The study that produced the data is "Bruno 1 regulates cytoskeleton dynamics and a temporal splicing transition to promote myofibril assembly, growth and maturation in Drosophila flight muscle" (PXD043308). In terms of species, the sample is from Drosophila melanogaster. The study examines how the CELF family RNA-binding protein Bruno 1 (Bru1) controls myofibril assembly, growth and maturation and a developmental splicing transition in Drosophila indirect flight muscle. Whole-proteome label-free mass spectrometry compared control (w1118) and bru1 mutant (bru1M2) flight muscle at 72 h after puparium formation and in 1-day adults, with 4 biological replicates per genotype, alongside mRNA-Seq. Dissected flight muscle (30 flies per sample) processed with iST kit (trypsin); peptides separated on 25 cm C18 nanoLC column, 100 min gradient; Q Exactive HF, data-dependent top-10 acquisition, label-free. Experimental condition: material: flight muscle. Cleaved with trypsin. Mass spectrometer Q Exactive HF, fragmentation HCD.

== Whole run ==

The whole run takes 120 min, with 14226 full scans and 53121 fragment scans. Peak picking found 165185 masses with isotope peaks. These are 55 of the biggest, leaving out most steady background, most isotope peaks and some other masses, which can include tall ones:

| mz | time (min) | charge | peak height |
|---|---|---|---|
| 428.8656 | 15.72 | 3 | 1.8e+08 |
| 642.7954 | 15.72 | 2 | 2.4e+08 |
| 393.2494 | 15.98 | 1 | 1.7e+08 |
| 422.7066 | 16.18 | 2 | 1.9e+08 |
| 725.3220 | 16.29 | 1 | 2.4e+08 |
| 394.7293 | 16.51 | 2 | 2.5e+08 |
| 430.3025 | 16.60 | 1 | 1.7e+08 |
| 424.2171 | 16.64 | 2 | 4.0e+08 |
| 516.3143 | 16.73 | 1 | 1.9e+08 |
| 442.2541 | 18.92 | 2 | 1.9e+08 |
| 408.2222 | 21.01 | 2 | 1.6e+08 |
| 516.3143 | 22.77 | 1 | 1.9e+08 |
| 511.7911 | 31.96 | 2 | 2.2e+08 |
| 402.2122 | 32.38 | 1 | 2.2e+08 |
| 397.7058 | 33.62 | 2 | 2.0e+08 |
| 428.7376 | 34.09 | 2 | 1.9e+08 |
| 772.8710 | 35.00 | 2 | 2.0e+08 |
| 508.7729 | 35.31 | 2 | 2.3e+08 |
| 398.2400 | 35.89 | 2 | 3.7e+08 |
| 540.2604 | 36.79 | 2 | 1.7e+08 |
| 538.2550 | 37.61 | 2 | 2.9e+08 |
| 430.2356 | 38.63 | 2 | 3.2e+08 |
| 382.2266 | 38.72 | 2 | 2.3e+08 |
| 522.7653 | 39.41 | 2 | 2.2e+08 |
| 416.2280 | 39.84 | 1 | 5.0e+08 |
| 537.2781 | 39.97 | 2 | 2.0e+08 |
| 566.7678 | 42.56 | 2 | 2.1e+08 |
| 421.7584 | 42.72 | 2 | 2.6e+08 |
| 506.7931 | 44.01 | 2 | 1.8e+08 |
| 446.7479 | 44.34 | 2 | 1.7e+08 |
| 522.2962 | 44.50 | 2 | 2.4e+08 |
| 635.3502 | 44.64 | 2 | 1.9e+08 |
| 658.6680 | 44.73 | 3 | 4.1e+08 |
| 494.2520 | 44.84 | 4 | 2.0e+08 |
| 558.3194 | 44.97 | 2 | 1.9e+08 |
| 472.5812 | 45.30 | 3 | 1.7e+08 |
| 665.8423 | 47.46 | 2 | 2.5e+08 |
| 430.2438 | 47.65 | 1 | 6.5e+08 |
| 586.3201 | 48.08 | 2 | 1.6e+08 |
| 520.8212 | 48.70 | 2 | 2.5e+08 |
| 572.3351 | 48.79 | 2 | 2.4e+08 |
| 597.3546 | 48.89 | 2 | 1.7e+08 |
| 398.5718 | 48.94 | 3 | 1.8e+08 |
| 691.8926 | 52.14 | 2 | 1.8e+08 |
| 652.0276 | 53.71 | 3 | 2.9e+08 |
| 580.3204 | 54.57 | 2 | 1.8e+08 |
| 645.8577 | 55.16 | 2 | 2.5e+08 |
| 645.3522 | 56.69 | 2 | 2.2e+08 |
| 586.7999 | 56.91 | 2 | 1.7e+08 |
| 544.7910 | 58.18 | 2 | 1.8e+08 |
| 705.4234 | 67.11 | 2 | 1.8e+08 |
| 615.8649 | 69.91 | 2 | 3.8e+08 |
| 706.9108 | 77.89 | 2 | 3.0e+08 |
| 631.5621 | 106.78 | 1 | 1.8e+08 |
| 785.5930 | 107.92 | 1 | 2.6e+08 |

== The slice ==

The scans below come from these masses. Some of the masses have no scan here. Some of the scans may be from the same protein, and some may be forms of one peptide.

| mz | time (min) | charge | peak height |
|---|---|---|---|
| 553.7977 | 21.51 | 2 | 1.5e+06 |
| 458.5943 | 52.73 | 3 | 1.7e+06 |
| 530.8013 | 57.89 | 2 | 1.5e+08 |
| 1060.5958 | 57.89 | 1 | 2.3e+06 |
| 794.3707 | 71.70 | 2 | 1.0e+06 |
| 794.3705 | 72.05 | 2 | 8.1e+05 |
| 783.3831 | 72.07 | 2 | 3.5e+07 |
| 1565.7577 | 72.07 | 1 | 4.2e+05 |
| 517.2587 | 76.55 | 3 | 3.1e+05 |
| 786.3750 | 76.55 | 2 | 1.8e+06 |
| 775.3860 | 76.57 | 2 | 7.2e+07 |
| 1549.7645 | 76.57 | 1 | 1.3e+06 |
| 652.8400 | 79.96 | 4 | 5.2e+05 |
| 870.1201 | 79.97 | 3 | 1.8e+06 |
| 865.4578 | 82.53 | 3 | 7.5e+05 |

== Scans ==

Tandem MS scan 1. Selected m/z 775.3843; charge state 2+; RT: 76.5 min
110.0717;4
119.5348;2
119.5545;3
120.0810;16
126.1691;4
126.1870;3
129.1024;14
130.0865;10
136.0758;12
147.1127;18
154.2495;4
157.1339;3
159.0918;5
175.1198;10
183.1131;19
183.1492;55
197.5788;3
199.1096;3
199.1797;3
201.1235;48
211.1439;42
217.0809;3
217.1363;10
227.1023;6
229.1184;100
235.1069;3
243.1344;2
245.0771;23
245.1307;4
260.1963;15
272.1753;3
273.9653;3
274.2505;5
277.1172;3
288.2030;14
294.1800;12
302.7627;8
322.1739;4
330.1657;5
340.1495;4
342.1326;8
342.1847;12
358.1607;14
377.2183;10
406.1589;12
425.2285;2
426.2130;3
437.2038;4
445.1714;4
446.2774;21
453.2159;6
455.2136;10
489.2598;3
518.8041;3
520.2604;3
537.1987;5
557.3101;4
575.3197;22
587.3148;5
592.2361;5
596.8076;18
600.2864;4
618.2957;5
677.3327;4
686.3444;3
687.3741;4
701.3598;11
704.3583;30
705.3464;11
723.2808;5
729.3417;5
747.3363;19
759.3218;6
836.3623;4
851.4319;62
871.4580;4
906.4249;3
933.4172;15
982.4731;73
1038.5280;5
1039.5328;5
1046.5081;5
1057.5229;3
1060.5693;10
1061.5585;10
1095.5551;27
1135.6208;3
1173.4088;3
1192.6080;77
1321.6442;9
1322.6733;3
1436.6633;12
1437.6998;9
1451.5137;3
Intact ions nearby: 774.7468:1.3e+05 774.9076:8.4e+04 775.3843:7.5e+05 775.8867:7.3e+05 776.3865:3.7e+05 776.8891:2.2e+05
Matched peaks: 147.1127 y1+ +K, 260.1963 y2+ +I, 446.2774 y3+ +W, 575.3197 y4+ +E, 704.3583 y5+ +E, 851.4319 y6+ +F, 426.2130 y6++, 982.4731 y7+ +M, 1095.5551 y8+ +L, 1192.6080 y9+ +P, 596.8076 y9++, 1321.6442 y10+ +E, 1436.6633 y11+ +D, 229.1184 b2+ +ID, 358.1607 b3+ +E, 455.2136 b4+ +P, 129.1024 y1-H2O+, 130.0865 y1-NH3+, 557.3101 y4-H2O+, 686.3444 y5-H2O+, 340.1495 b3-H2O+, 437.2038 b4-H2O+, 201.1235 a2+, 330.1657 a3+, 183.1492 internal-PL-CO, 199.1096 internal-EP-CO, 211.1439 internal-PL, 217.0809 internal-DE-CO, 217.1363 internal-LM-CO, 227.1023 internal-EP, 245.0771 internal-DE, 245.1307 internal-LM, 277.1172 internal-FE, 342.1326 internal-DEP, 342.1847 internal-PLM, 406.1589 internal-FEE, 445.1714 internal-EEW, 537.1987 internal-MFEE, 592.2361 internal-FEEW, 618.2957 internal-PLMFE, 747.3363 internal-PLMFEE, 120.0810 imm F, 159.0918 imm W
Proposed peptide: IDEPLMFEEWIK
ID confidence: 99%
Close rivals: none
Source protein: Larval serum protein 1 gamma chain (Lsp1gamma, P11997)

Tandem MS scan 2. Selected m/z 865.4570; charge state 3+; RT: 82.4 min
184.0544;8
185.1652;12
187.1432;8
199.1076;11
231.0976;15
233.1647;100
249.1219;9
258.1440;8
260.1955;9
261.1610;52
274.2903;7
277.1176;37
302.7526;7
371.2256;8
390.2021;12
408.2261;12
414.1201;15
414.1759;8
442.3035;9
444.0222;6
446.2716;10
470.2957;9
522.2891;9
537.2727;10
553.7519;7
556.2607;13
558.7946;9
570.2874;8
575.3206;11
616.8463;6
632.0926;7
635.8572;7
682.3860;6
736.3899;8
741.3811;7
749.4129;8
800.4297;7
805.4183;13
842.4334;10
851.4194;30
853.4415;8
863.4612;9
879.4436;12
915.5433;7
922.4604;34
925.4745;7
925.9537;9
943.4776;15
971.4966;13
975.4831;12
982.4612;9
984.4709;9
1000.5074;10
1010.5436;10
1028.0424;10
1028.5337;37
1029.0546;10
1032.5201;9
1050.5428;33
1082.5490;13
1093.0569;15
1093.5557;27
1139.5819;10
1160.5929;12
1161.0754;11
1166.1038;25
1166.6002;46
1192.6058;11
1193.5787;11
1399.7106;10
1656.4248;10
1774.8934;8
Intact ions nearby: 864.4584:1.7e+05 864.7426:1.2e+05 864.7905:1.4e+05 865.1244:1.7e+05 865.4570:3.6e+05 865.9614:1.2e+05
Matched peaks: 260.1955 y2+ +IK, 446.2716 y3+ +W, 575.3206 y4+ +E, 851.4194 y6+ +FE, 982.4612 y7+ +M, 1192.6058 y9+ +PL, 853.4415 y13++, 971.4966 y15++ +VH, 1028.0424 y16++ +I, 1166.1038 y18++ +FE, 261.1610 b2+ +FL, 408.2261 b3+ +F, 537.2727 b4+ +E, 749.4129 b6+ +IV, 635.8572 b10++, 1399.7106 b11+ +E, 1166.6002 b18++, 1000.5074 b16-NH3++, 233.1647 a2+, 390.2021 internal-LFE
Proposed peptide: FLFEIVHRIDEPLMFEEWIK at M+3
ID confidence: 99%
Close rivals: none
Source protein: Larval serum protein 1 gamma chain (Lsp1gamma, P11997)

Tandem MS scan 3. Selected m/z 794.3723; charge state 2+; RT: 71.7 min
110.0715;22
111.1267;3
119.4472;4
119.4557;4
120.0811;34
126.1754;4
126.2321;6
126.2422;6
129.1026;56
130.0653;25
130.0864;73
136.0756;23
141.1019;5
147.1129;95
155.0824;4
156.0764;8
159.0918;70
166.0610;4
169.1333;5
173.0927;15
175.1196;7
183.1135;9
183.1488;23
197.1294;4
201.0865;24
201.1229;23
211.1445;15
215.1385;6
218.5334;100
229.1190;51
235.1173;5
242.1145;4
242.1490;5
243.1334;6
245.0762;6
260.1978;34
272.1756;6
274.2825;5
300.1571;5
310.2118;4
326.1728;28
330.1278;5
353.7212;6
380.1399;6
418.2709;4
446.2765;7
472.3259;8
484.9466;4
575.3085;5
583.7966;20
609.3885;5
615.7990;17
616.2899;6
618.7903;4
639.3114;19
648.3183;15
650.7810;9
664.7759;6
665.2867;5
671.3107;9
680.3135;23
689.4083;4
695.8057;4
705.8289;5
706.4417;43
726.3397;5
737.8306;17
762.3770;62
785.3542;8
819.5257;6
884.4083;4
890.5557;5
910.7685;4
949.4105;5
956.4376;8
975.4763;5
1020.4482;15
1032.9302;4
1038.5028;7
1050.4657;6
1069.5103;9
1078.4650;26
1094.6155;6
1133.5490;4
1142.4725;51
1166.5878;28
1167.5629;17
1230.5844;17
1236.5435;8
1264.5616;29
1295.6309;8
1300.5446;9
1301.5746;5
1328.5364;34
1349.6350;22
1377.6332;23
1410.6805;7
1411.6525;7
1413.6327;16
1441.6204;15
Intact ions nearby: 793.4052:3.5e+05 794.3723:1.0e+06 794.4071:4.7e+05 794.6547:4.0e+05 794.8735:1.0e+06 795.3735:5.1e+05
Compared with scan 1, this peptide measures about 37.98 Da heavier. Shared peaks include that scan's b2+, y1+, y2+, y3+ and y4+. Moved by the same mass, divided by the ion's charge: scan 1's y7+ to 1020.4482, y8+ to 1133.5490, y9+ to 1230.5844, y9++ to 615.7990.
Matched peaks: 147.1129 y1+ +K, 260.1978 y2+ +I, 446.2765 y3+ +W, 575.3085 y4+ +E, 726.3397 y5+ +E[Cation:Na], 1020.4482 y7+ +M[Oxidation]F, 1133.5490 y8+ +L, 1230.5844 y9+ +P, 615.7990 y9++, 680.3135 y10++ +E, 737.8306 y11++ +D, 229.1190 b2+ +ID, 1142.4725 b9+, 1328.5364 b10+ +W, 1441.6204 b11+ +I, 129.1026 y1-H2O+, 130.0864 y1-NH3+, 1166.5878 y9-CH4SO+, 583.7966 y9-CH4SO++, 1295.6309 y10-CH4SO+, 648.3183 y10-CH4SO++, 671.3107 y10-H2O++, 705.8289 y11-CH4SO++, 1078.4650 b9-CH4SO+, 1377.6332 b11-CH4SO+, 201.1229 a2+, 1413.6327 a11+, 762.3770 precursor-CH4SO++, 785.3542 precursor-H2O++, 120.0811 imm F, 159.0918 imm W
Proposed peptide: IDEPLM[Oxidation]FEEWIK + a sodium ion in place of a proton (+21.982 Da) (site open)
ID confidence: 90%
Close rivals: none
Source protein: Larval serum protein 1 gamma chain (Lsp1gamma, P11997)

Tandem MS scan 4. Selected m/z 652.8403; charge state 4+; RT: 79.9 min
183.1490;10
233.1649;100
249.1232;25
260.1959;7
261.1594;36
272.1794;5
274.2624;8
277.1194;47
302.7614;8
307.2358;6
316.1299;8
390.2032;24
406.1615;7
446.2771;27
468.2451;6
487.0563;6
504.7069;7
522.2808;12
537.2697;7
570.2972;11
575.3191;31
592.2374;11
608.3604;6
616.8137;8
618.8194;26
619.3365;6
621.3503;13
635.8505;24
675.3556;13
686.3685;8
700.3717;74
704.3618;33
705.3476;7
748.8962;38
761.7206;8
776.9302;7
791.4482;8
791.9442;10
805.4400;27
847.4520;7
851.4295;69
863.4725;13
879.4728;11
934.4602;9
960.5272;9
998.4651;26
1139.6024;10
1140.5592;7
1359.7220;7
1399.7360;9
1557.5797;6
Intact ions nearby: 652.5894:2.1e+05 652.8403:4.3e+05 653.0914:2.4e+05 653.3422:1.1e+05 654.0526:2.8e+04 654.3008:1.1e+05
Matched peaks: 260.1959 y2+ +IK, 446.2771 y3+ +W, 575.3191 y4+ +E, 704.3618 y5+ +E, 851.4295 y6+ +F, 998.4651 y7+ +M[Oxidation], 261.1594 b2+ +FL, 537.2697 b4+ +FE, 635.8505 b10++, 1399.7360 b11+ +E, 700.3717 b11++, 748.8962 b12++ +P, 805.4400 b13++ +L, 934.4602 y7-CH4SO+, 233.1649 a2+, 249.1232 internal-FE-CO, 277.1194 internal-FE, 316.1299 internal-EW, 390.2032 internal-LFE, 406.1615 internal-FEE, 522.2808 internal-HRID, 592.2374 internal-FEEW
Proposed peptide: FLFEIVHRIDEPLM[Oxidation]FEEWIK at M+1
ID confidence: 99%
Close rivals: none
Source protein: Larval serum protein 1 gamma chain (Lsp1gamma, P11997)

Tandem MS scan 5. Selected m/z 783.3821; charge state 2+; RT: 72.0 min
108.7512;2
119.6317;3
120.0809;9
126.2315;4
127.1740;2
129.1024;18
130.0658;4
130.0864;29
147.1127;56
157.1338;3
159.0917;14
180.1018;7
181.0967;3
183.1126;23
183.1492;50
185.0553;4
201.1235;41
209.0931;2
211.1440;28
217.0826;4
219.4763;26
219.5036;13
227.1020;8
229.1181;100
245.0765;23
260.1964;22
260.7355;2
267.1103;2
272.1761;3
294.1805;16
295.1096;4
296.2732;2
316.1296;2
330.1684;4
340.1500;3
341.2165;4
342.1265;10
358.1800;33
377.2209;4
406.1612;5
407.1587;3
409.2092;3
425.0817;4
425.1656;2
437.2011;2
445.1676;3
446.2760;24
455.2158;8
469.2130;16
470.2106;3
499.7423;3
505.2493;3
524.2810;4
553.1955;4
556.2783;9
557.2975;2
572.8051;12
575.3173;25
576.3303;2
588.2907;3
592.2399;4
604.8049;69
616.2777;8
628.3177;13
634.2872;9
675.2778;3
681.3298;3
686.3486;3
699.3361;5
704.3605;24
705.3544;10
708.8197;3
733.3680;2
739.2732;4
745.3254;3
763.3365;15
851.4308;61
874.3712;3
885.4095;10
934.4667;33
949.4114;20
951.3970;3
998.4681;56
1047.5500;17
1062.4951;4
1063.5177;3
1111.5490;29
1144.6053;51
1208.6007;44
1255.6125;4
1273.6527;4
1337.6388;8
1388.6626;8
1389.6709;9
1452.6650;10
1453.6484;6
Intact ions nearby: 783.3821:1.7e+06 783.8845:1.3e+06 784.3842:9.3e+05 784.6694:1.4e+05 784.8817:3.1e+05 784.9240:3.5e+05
Compared with scan 1, this peptide measures about 16.00 Da heavier. Recurring here: that scan's b2+, b4+, y1+, y2+, y3+, y4+, y5+ and y6+. Moved by the same mass, divided by the ion's charge: scan 1's y7+ to 998.4681, y8+ to 1111.5490, y9+ to 1208.6007, y9++ to 604.8049, y10+ to 1337.6388.
Matched peaks: 147.1127 y1+ +K, 260.1964 y2+ +I, 446.2760 y3+ +W, 575.3173 y4+ +E, 704.3605 y5+ +E, 851.4308 y6+ +F, 998.4681 y7+ +M[Oxidation], 1111.5490 y8+ +L, 556.2783 y8++, 1208.6007 y9+ +P, 604.8049 y9++, 1337.6388 y10+ +E, 1452.6650 y11+ +D, 229.1181 b2+ +ID, 455.2158 b4+ +EP, 129.1024 y1-H2O+, 130.0864 y1-NH3+, 686.3486 y5-H2O+, 934.4667 y7-CH4SO+, 1047.5500 y8-CH4SO+, 524.2810 y8-CH4SO++, 1144.6053 y9-CH4SO+, 572.8051 y9-CH4SO++, 1273.6527 y10-CH4SO+, 340.1500 b3-H2O+, 437.2011 b4-H2O+, 201.1235 a2+, 330.1684 a3+, 183.1492 internal-PL-CO, 209.0931 internal-EP-H2O, 211.1440 internal-PL, 217.0826 internal-DE-CO, 227.1020 internal-EP, 245.0765 internal-DE, 295.1096 internal-M[Oxidation]F, 316.1296 internal-EW, 342.1265 internal-DEP, 358.1800 internal-PLM[Oxidation], 406.1612 internal-FEE, 505.2493 internal-PLM[Oxidation]F, 553.1955 internal-M[Oxidation]FEE, 592.2399 internal-FEEW, 634.2872 internal-PLM[Oxidation]FE, 763.3365 internal-PLM[Oxidation]FEE, 120.0809 imm F, 159.0917 imm W
Proposed peptide: IDEPLM[Oxidation]FEEWIK
ID confidence: 99%
Close rivals: none
Source protein: Larval serum protein 1 gamma chain (Lsp1gamma, P11997)

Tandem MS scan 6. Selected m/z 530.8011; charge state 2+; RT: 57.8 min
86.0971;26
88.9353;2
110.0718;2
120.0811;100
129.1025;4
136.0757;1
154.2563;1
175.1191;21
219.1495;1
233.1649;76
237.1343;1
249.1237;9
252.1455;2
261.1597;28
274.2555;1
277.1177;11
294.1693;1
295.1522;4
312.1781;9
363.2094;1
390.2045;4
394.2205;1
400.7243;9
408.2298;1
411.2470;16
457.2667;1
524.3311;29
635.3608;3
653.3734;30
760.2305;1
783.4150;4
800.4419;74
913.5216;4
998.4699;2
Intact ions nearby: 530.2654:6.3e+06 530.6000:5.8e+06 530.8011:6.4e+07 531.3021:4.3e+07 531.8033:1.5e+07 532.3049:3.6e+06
Matched peaks: 175.1191 y1+ +R, 312.1781 y2+ +H, 411.2470 y3+ +V, 524.3311 y4+ +I, 653.3734 y5+ +E, 800.4419 y6+ +F, 400.7243 y6++, 913.5216 y7+ +L, 457.2667 y7++, 261.1597 b2+ +FL, 408.2298 b3+ +F, 294.1693 y2-H2O+, 295.1522 y2-NH3+, 394.2205 y3-NH3+, 635.3608 y5-H2O+, 783.4150 y6-NH3+, 233.1649 a2+, 237.1343 internal-VH, 249.1237 internal-FE-CO, 277.1177 internal-FE, 390.2045 internal-LFE, 86.0971 imm L/I, 110.0718 imm H, 120.0811 imm F
Proposed peptide: FLFEIVHR
ID confidence: 99%
Close rivals: none
Source protein: Larval serum protein 1 gamma chain (Lsp1gamma, P11997)

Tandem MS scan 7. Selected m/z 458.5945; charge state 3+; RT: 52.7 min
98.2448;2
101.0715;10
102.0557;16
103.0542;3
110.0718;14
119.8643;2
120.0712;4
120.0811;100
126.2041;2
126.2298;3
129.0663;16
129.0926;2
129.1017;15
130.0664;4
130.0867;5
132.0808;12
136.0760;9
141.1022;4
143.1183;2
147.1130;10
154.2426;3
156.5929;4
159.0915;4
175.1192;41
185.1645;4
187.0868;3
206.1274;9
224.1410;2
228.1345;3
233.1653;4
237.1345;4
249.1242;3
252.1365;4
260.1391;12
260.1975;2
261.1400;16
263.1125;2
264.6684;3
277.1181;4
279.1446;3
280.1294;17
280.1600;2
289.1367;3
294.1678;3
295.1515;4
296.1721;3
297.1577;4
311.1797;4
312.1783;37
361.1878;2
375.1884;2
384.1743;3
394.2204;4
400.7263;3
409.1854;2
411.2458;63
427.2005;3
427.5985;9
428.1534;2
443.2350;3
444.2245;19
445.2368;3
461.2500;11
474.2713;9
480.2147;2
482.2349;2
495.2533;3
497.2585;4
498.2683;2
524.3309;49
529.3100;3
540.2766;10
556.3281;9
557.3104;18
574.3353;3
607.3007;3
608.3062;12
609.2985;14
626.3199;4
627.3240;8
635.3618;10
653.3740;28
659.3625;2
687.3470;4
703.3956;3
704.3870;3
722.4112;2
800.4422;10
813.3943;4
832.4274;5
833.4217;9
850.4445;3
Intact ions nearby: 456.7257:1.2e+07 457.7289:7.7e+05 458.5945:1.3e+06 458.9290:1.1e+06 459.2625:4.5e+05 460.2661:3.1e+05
Relative to scan 6, this peptide measures about 313.17 Da heavier. Shared peaks include that scan's y1+, y2+, y3+, y4+, y5+, y6+ and y6++. Moved by the same mass: scan 6's b2+ to 574.3353 (b4+ here).
Matched peaks: 175.1192 y1+ +R, 312.1783 y2+ +H, 156.5929 y2++, 411.2458 y3+ +V, 206.1274 y3++, 524.3309 y4+ +I, 653.3740 y5+ +E, 800.4422 y6+ +F, 400.7263 y6++, 461.2500 b3+ +QK[Carbamidomethyl]F, 574.3353 b4+ +L, 850.4445 b6+ +FE, 294.1678 y2-H2O+, 295.1515 y2-NH3+, 394.2204 y3-NH3+, 635.3618 y5-H2O+, 296.1721 b2-H2O+, 297.1577 b2-NH3+, 444.2245 b3-NH3+, 556.3281 b4-H2O+, 557.3104 b4-NH3+, 703.3956 b5-H2O+, 833.4217 b6-NH3+, 101.0715 a1+, 237.1345 internal-VH, 249.1242 internal-FE-CO, 277.1181 internal-FE, 102.0557 imm E, 110.0718 imm H, 120.0811 imm F
Proposed peptide: QK[Carbamidomethyl]FLFEIVHR
ID confidence: 75%
Close rivals: none
Source protein: Larval serum protein 1 gamma chain (Lsp1gamma, P11997), if the peptide is right

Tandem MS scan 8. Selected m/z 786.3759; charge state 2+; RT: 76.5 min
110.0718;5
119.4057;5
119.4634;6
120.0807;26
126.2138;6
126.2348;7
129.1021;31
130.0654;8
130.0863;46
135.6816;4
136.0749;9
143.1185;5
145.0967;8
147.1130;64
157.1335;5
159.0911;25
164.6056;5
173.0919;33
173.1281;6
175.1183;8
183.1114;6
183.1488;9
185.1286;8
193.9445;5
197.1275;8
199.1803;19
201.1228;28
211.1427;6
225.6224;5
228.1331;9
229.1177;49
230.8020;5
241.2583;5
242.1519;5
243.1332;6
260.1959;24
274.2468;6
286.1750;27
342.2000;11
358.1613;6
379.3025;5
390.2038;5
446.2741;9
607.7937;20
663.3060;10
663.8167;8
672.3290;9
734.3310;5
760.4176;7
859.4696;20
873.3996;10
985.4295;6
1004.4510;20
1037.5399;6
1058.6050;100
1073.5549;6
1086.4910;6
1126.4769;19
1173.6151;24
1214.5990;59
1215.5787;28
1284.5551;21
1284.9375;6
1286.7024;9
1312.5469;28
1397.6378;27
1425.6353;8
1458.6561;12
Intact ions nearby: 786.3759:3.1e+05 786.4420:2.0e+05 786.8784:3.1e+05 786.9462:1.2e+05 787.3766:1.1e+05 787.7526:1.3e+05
Compared with scan 3, this peptide measures about 15.99 Da lighter. The peaks in common include that scan's b2+, y1+, y2+ and y3+. Moved by the same mass: scan 3's b9+ to 1126.4769, b10+ to 1312.5469, b11+ to 1425.6353, y7+ to 1004.4510, y9+ to 1214.5990.
Matched peaks: 147.1130 y1+ +K, 260.1959 y2+ +I, 446.2741 y3+ +W, 873.3996 y6+ +FE[Cation:Na]E, 1004.4510 y7+ +M, 1214.5990 y9+ +PL, 607.7937 y9++, 672.3290 y10++ +E, 1458.6561 y11+ +D, 229.1177 b2+ +ID, 358.1613 b3+ +E, 1126.4769 b9+, 1312.5469 b10+ +W, 1425.6353 b11+ +I, 129.1021 y1-H2O+, 130.0863 y1-NH3+, 663.3060 y10-H2O++, 663.8167 y10-NH3++, 201.1228 a2+, 1284.5551 a10+, 1397.6378 a11+, 183.1488 internal-PL-CO, 211.1427 internal-PL, 120.0807 imm F, 159.0911 imm W
Proposed peptide: IDEPLMFEEWIK, carrying a sodium ion in place of a proton (+21.982 Da) at an undetermined site
ID confidence: 90%
Close rivals: none
Source protein: Larval serum protein 1 gamma chain (Lsp1gamma, P11997)

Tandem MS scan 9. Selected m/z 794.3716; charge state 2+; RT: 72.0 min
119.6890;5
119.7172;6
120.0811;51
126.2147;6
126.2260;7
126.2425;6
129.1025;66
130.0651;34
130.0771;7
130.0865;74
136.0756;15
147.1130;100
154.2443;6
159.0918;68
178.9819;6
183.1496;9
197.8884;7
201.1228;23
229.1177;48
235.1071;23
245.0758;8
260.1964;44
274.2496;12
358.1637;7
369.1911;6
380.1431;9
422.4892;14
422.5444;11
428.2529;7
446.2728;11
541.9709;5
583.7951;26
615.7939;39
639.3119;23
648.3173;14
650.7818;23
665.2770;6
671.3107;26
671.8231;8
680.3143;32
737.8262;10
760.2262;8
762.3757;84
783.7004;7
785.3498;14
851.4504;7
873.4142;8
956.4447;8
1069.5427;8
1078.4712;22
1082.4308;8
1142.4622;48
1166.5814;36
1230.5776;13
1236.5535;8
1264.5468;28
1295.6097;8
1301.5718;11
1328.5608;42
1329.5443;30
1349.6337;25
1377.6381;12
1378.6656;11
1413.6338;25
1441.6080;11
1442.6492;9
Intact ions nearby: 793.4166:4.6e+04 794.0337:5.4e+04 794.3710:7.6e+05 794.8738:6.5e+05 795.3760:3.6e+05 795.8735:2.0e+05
Same precursor as scan 3 and at about the same time. Shared peaks include scan 3's b11+, y1+, y2+, y3+, y9+, y9++, y10++ and y11++.
Matched peaks: 147.1130 y1+ +K, 260.1964 y2+ +I, 446.2728 y3+ +W, 873.4142 y6+ +FE[Cation:Na]E, 1230.5776 y9+ +PLM[Oxidation], 615.7939 y9++, 680.3143 y10++ +E, 737.8262 y11++ +D, 229.1177 b2+ +ID, 358.1637 b3+ +E, 1142.4622 b9+, 1328.5608 b10+ +W, 1441.6080 b11+ +I, 129.1025 y1-H2O+, 130.0865 y1-NH3+, 956.4447 y7-CH4SO+, 1166.5814 y9-CH4SO+, 583.7951 y9-CH4SO++, 648.3173 y10-CH4SO++, 671.3107 y10-H2O++, 1078.4712 b9-CH4SO+, 1264.5468 b10-CH4SO+, 1377.6381 b11-CH4SO+, 201.1228 a2+, 1413.6338 a11+, 762.3757 precursor-CH4SO++, 245.0758 internal-DE, 120.0811 imm F, 159.0918 imm W
Proposed peptide: IDEPLM[Oxidation]FEEWIK plus a sodium ion in place of a proton (+21.982 Da), site not determined
ID confidence: 90%
Close rivals: none
Source protein: Larval serum protein 1 gamma chain (Lsp1gamma, P11997)

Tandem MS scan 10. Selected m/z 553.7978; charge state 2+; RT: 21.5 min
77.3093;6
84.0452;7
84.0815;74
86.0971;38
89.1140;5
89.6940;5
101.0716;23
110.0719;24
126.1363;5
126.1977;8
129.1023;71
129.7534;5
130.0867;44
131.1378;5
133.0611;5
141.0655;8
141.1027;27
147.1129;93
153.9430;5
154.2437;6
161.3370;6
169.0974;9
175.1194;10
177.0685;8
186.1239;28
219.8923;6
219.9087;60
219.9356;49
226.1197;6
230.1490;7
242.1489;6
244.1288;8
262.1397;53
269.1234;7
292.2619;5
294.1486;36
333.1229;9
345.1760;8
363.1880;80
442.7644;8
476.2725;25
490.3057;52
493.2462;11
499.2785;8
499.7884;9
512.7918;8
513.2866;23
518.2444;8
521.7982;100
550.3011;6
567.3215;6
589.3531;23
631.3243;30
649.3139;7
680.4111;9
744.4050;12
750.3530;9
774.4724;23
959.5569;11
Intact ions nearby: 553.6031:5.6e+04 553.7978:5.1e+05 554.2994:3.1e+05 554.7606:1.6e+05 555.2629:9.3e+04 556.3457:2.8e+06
Matched peaks: 147.1129 y1+ +K, 262.1397 y2+ +D, 363.1880 y3+ +T, 476.2725 y4+ +I, 589.3531 y5+ +L, 774.4724 y6+ +K[Carbamidomethyl], 959.5569 y8+ +GQ, 333.1229 b3+ +M[Oxidation]GQ, 518.2444 b4+ +K[Carbamidomethyl], 631.3243 b5+ +L, 744.4050 b6+ +I, 129.1023 y1-H2O+, 130.0867 y1-NH3+, 244.1288 y2-H2O+, 345.1760 y3-H2O+, 442.7644 y7-H2O++, 141.0655 b2-CH4SO+, 269.1234 b3-CH4SO+, 567.3215 b5-CH4SO+, 680.4111 b6-CH4SO+, 177.0685 a2+, 521.7982 precursor-CH4SO++, 84.0452 imm Q-NH3, 84.0815 imm K-NH3, 86.0971 imm L/I, 101.0716 imm Q
Proposed peptide: M[Oxidation]GQK[Carbamidomethyl]LITDK
ID confidence: 90%
Close rivals: none
Source protein: Larval serum protein 1 gamma chain (Lsp1gamma, P11997)

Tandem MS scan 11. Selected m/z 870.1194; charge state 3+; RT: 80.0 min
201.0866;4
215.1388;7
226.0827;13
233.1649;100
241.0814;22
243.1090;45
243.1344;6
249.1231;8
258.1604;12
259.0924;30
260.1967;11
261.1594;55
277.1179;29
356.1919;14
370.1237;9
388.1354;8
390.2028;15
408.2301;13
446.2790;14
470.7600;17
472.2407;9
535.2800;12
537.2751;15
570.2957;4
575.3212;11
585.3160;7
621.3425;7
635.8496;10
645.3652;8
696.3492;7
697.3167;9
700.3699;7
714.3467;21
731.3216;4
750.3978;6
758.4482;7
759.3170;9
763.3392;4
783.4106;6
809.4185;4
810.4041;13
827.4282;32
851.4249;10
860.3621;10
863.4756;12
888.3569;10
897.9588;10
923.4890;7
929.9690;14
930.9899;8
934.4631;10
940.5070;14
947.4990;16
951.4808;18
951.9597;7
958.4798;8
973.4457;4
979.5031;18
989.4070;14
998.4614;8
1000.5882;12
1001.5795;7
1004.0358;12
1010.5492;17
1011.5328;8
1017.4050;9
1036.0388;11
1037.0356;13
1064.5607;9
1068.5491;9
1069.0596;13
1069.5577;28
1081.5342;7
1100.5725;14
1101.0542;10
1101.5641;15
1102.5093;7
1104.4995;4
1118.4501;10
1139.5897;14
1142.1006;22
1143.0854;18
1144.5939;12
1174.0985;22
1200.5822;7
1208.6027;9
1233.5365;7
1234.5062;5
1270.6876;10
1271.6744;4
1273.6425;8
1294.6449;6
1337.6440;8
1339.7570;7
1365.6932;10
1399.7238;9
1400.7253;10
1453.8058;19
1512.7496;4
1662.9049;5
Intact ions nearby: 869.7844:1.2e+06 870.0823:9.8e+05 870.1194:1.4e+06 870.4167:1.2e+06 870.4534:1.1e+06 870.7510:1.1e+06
Matched peaks: 260.1967 y2+ +IK, 446.2790 y3+ +W, 575.3212 y4+ +E, 851.4249 y6+ +FE, 998.4614 y7+ +M[Oxidation], 1208.6027 y9+ +PL, 1337.6440 y10+ +E, 929.9690 y14++, 979.5031 y15++ +V, 1036.0388 y16++ +I, 1100.5725 y17++ +E, 1174.0985 y18++ +F, 261.1594 b2+ +FL, 408.2301 b3+ +F, 537.2751 b4+ +E, 1270.6876 b10+, 635.8496 b10++, 1399.7238 b11+ +E, 700.3699 b11++, 1081.5342 b17++, 934.4631 y7-CH4SO+, 1273.6425 y10-CH4SO+, 897.9588 y14-CH4SO++, 947.4990 y15-CH4SO++, 1004.0358 y16-CH4SO++, 1142.1006 y18-CH4SO++, 233.1649 a2+, 390.2028 internal-LFE, 1400.7253 b11+ isotope
Proposed peptide: FLFEIVHRIDEPLM[Oxidation]FEEWIK at M+1
ID confidence: 99%
Close rivals: none
Source protein: Larval serum protein 1 gamma chain (Lsp1gamma, P11997)

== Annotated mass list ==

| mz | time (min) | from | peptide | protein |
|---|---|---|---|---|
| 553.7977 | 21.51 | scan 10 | M[Oxidation]GQK[Carbamidomethyl]LITDK | Lsp1gamma |
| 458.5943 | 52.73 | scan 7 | QK[Carbamidomethyl]FLFEIVHR (uncertain) | Lsp1gamma, if the peptide is right |
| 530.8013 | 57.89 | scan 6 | FLFEIVHR | Lsp1gamma |
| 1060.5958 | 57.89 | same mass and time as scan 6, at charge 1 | FLFEIVHR | Lsp1gamma |
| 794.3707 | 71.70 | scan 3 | IDEPLM[Oxidation]FEEWIK with a sodium ion in place of a proton (+21.982 Da) (unlocalised) | Lsp1gamma |
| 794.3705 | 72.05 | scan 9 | IDEPLM[Oxidation]FEEWIK plus a sodium ion in place of a proton (+21.982 Da), site not determined | Lsp1gamma |
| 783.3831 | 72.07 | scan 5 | IDEPLM[Oxidation]FEEWIK | Lsp1gamma |
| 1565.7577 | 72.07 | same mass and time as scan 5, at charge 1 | IDEPLM[Oxidation]FEEWIK | Lsp1gamma |
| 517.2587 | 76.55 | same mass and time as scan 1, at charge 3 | IDEPLMFEEWIK | Lsp1gamma |
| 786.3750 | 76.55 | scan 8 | IDEPLMFEEWIK, carrying a sodium ion in place of a proton (+21.982 Da) at an undetermined site | Lsp1gamma |
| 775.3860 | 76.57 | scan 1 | IDEPLMFEEWIK | Lsp1gamma |
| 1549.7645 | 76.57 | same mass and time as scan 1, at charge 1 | IDEPLMFEEWIK | Lsp1gamma |
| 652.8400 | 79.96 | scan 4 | FLFEIVHRIDEPLM[Oxidation]FEEWIK at M+1 | Lsp1gamma |
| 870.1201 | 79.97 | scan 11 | FLFEIVHRIDEPLM[Oxidation]FEEWIK at M+1 | Lsp1gamma |
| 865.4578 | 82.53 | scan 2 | FLFEIVHRIDEPLMFEEWIK at M+3 | Lsp1gamma |

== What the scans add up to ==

- Scans 1, 2, 3, 4, 5, 6, 8, 9, 10 and 11: 4 peptides of Larval serum protein 1 gamma chain (Lsp1gamma, P11997). These scans cover residues 37-65 of its 772 residues. Scan 7 may belong here too.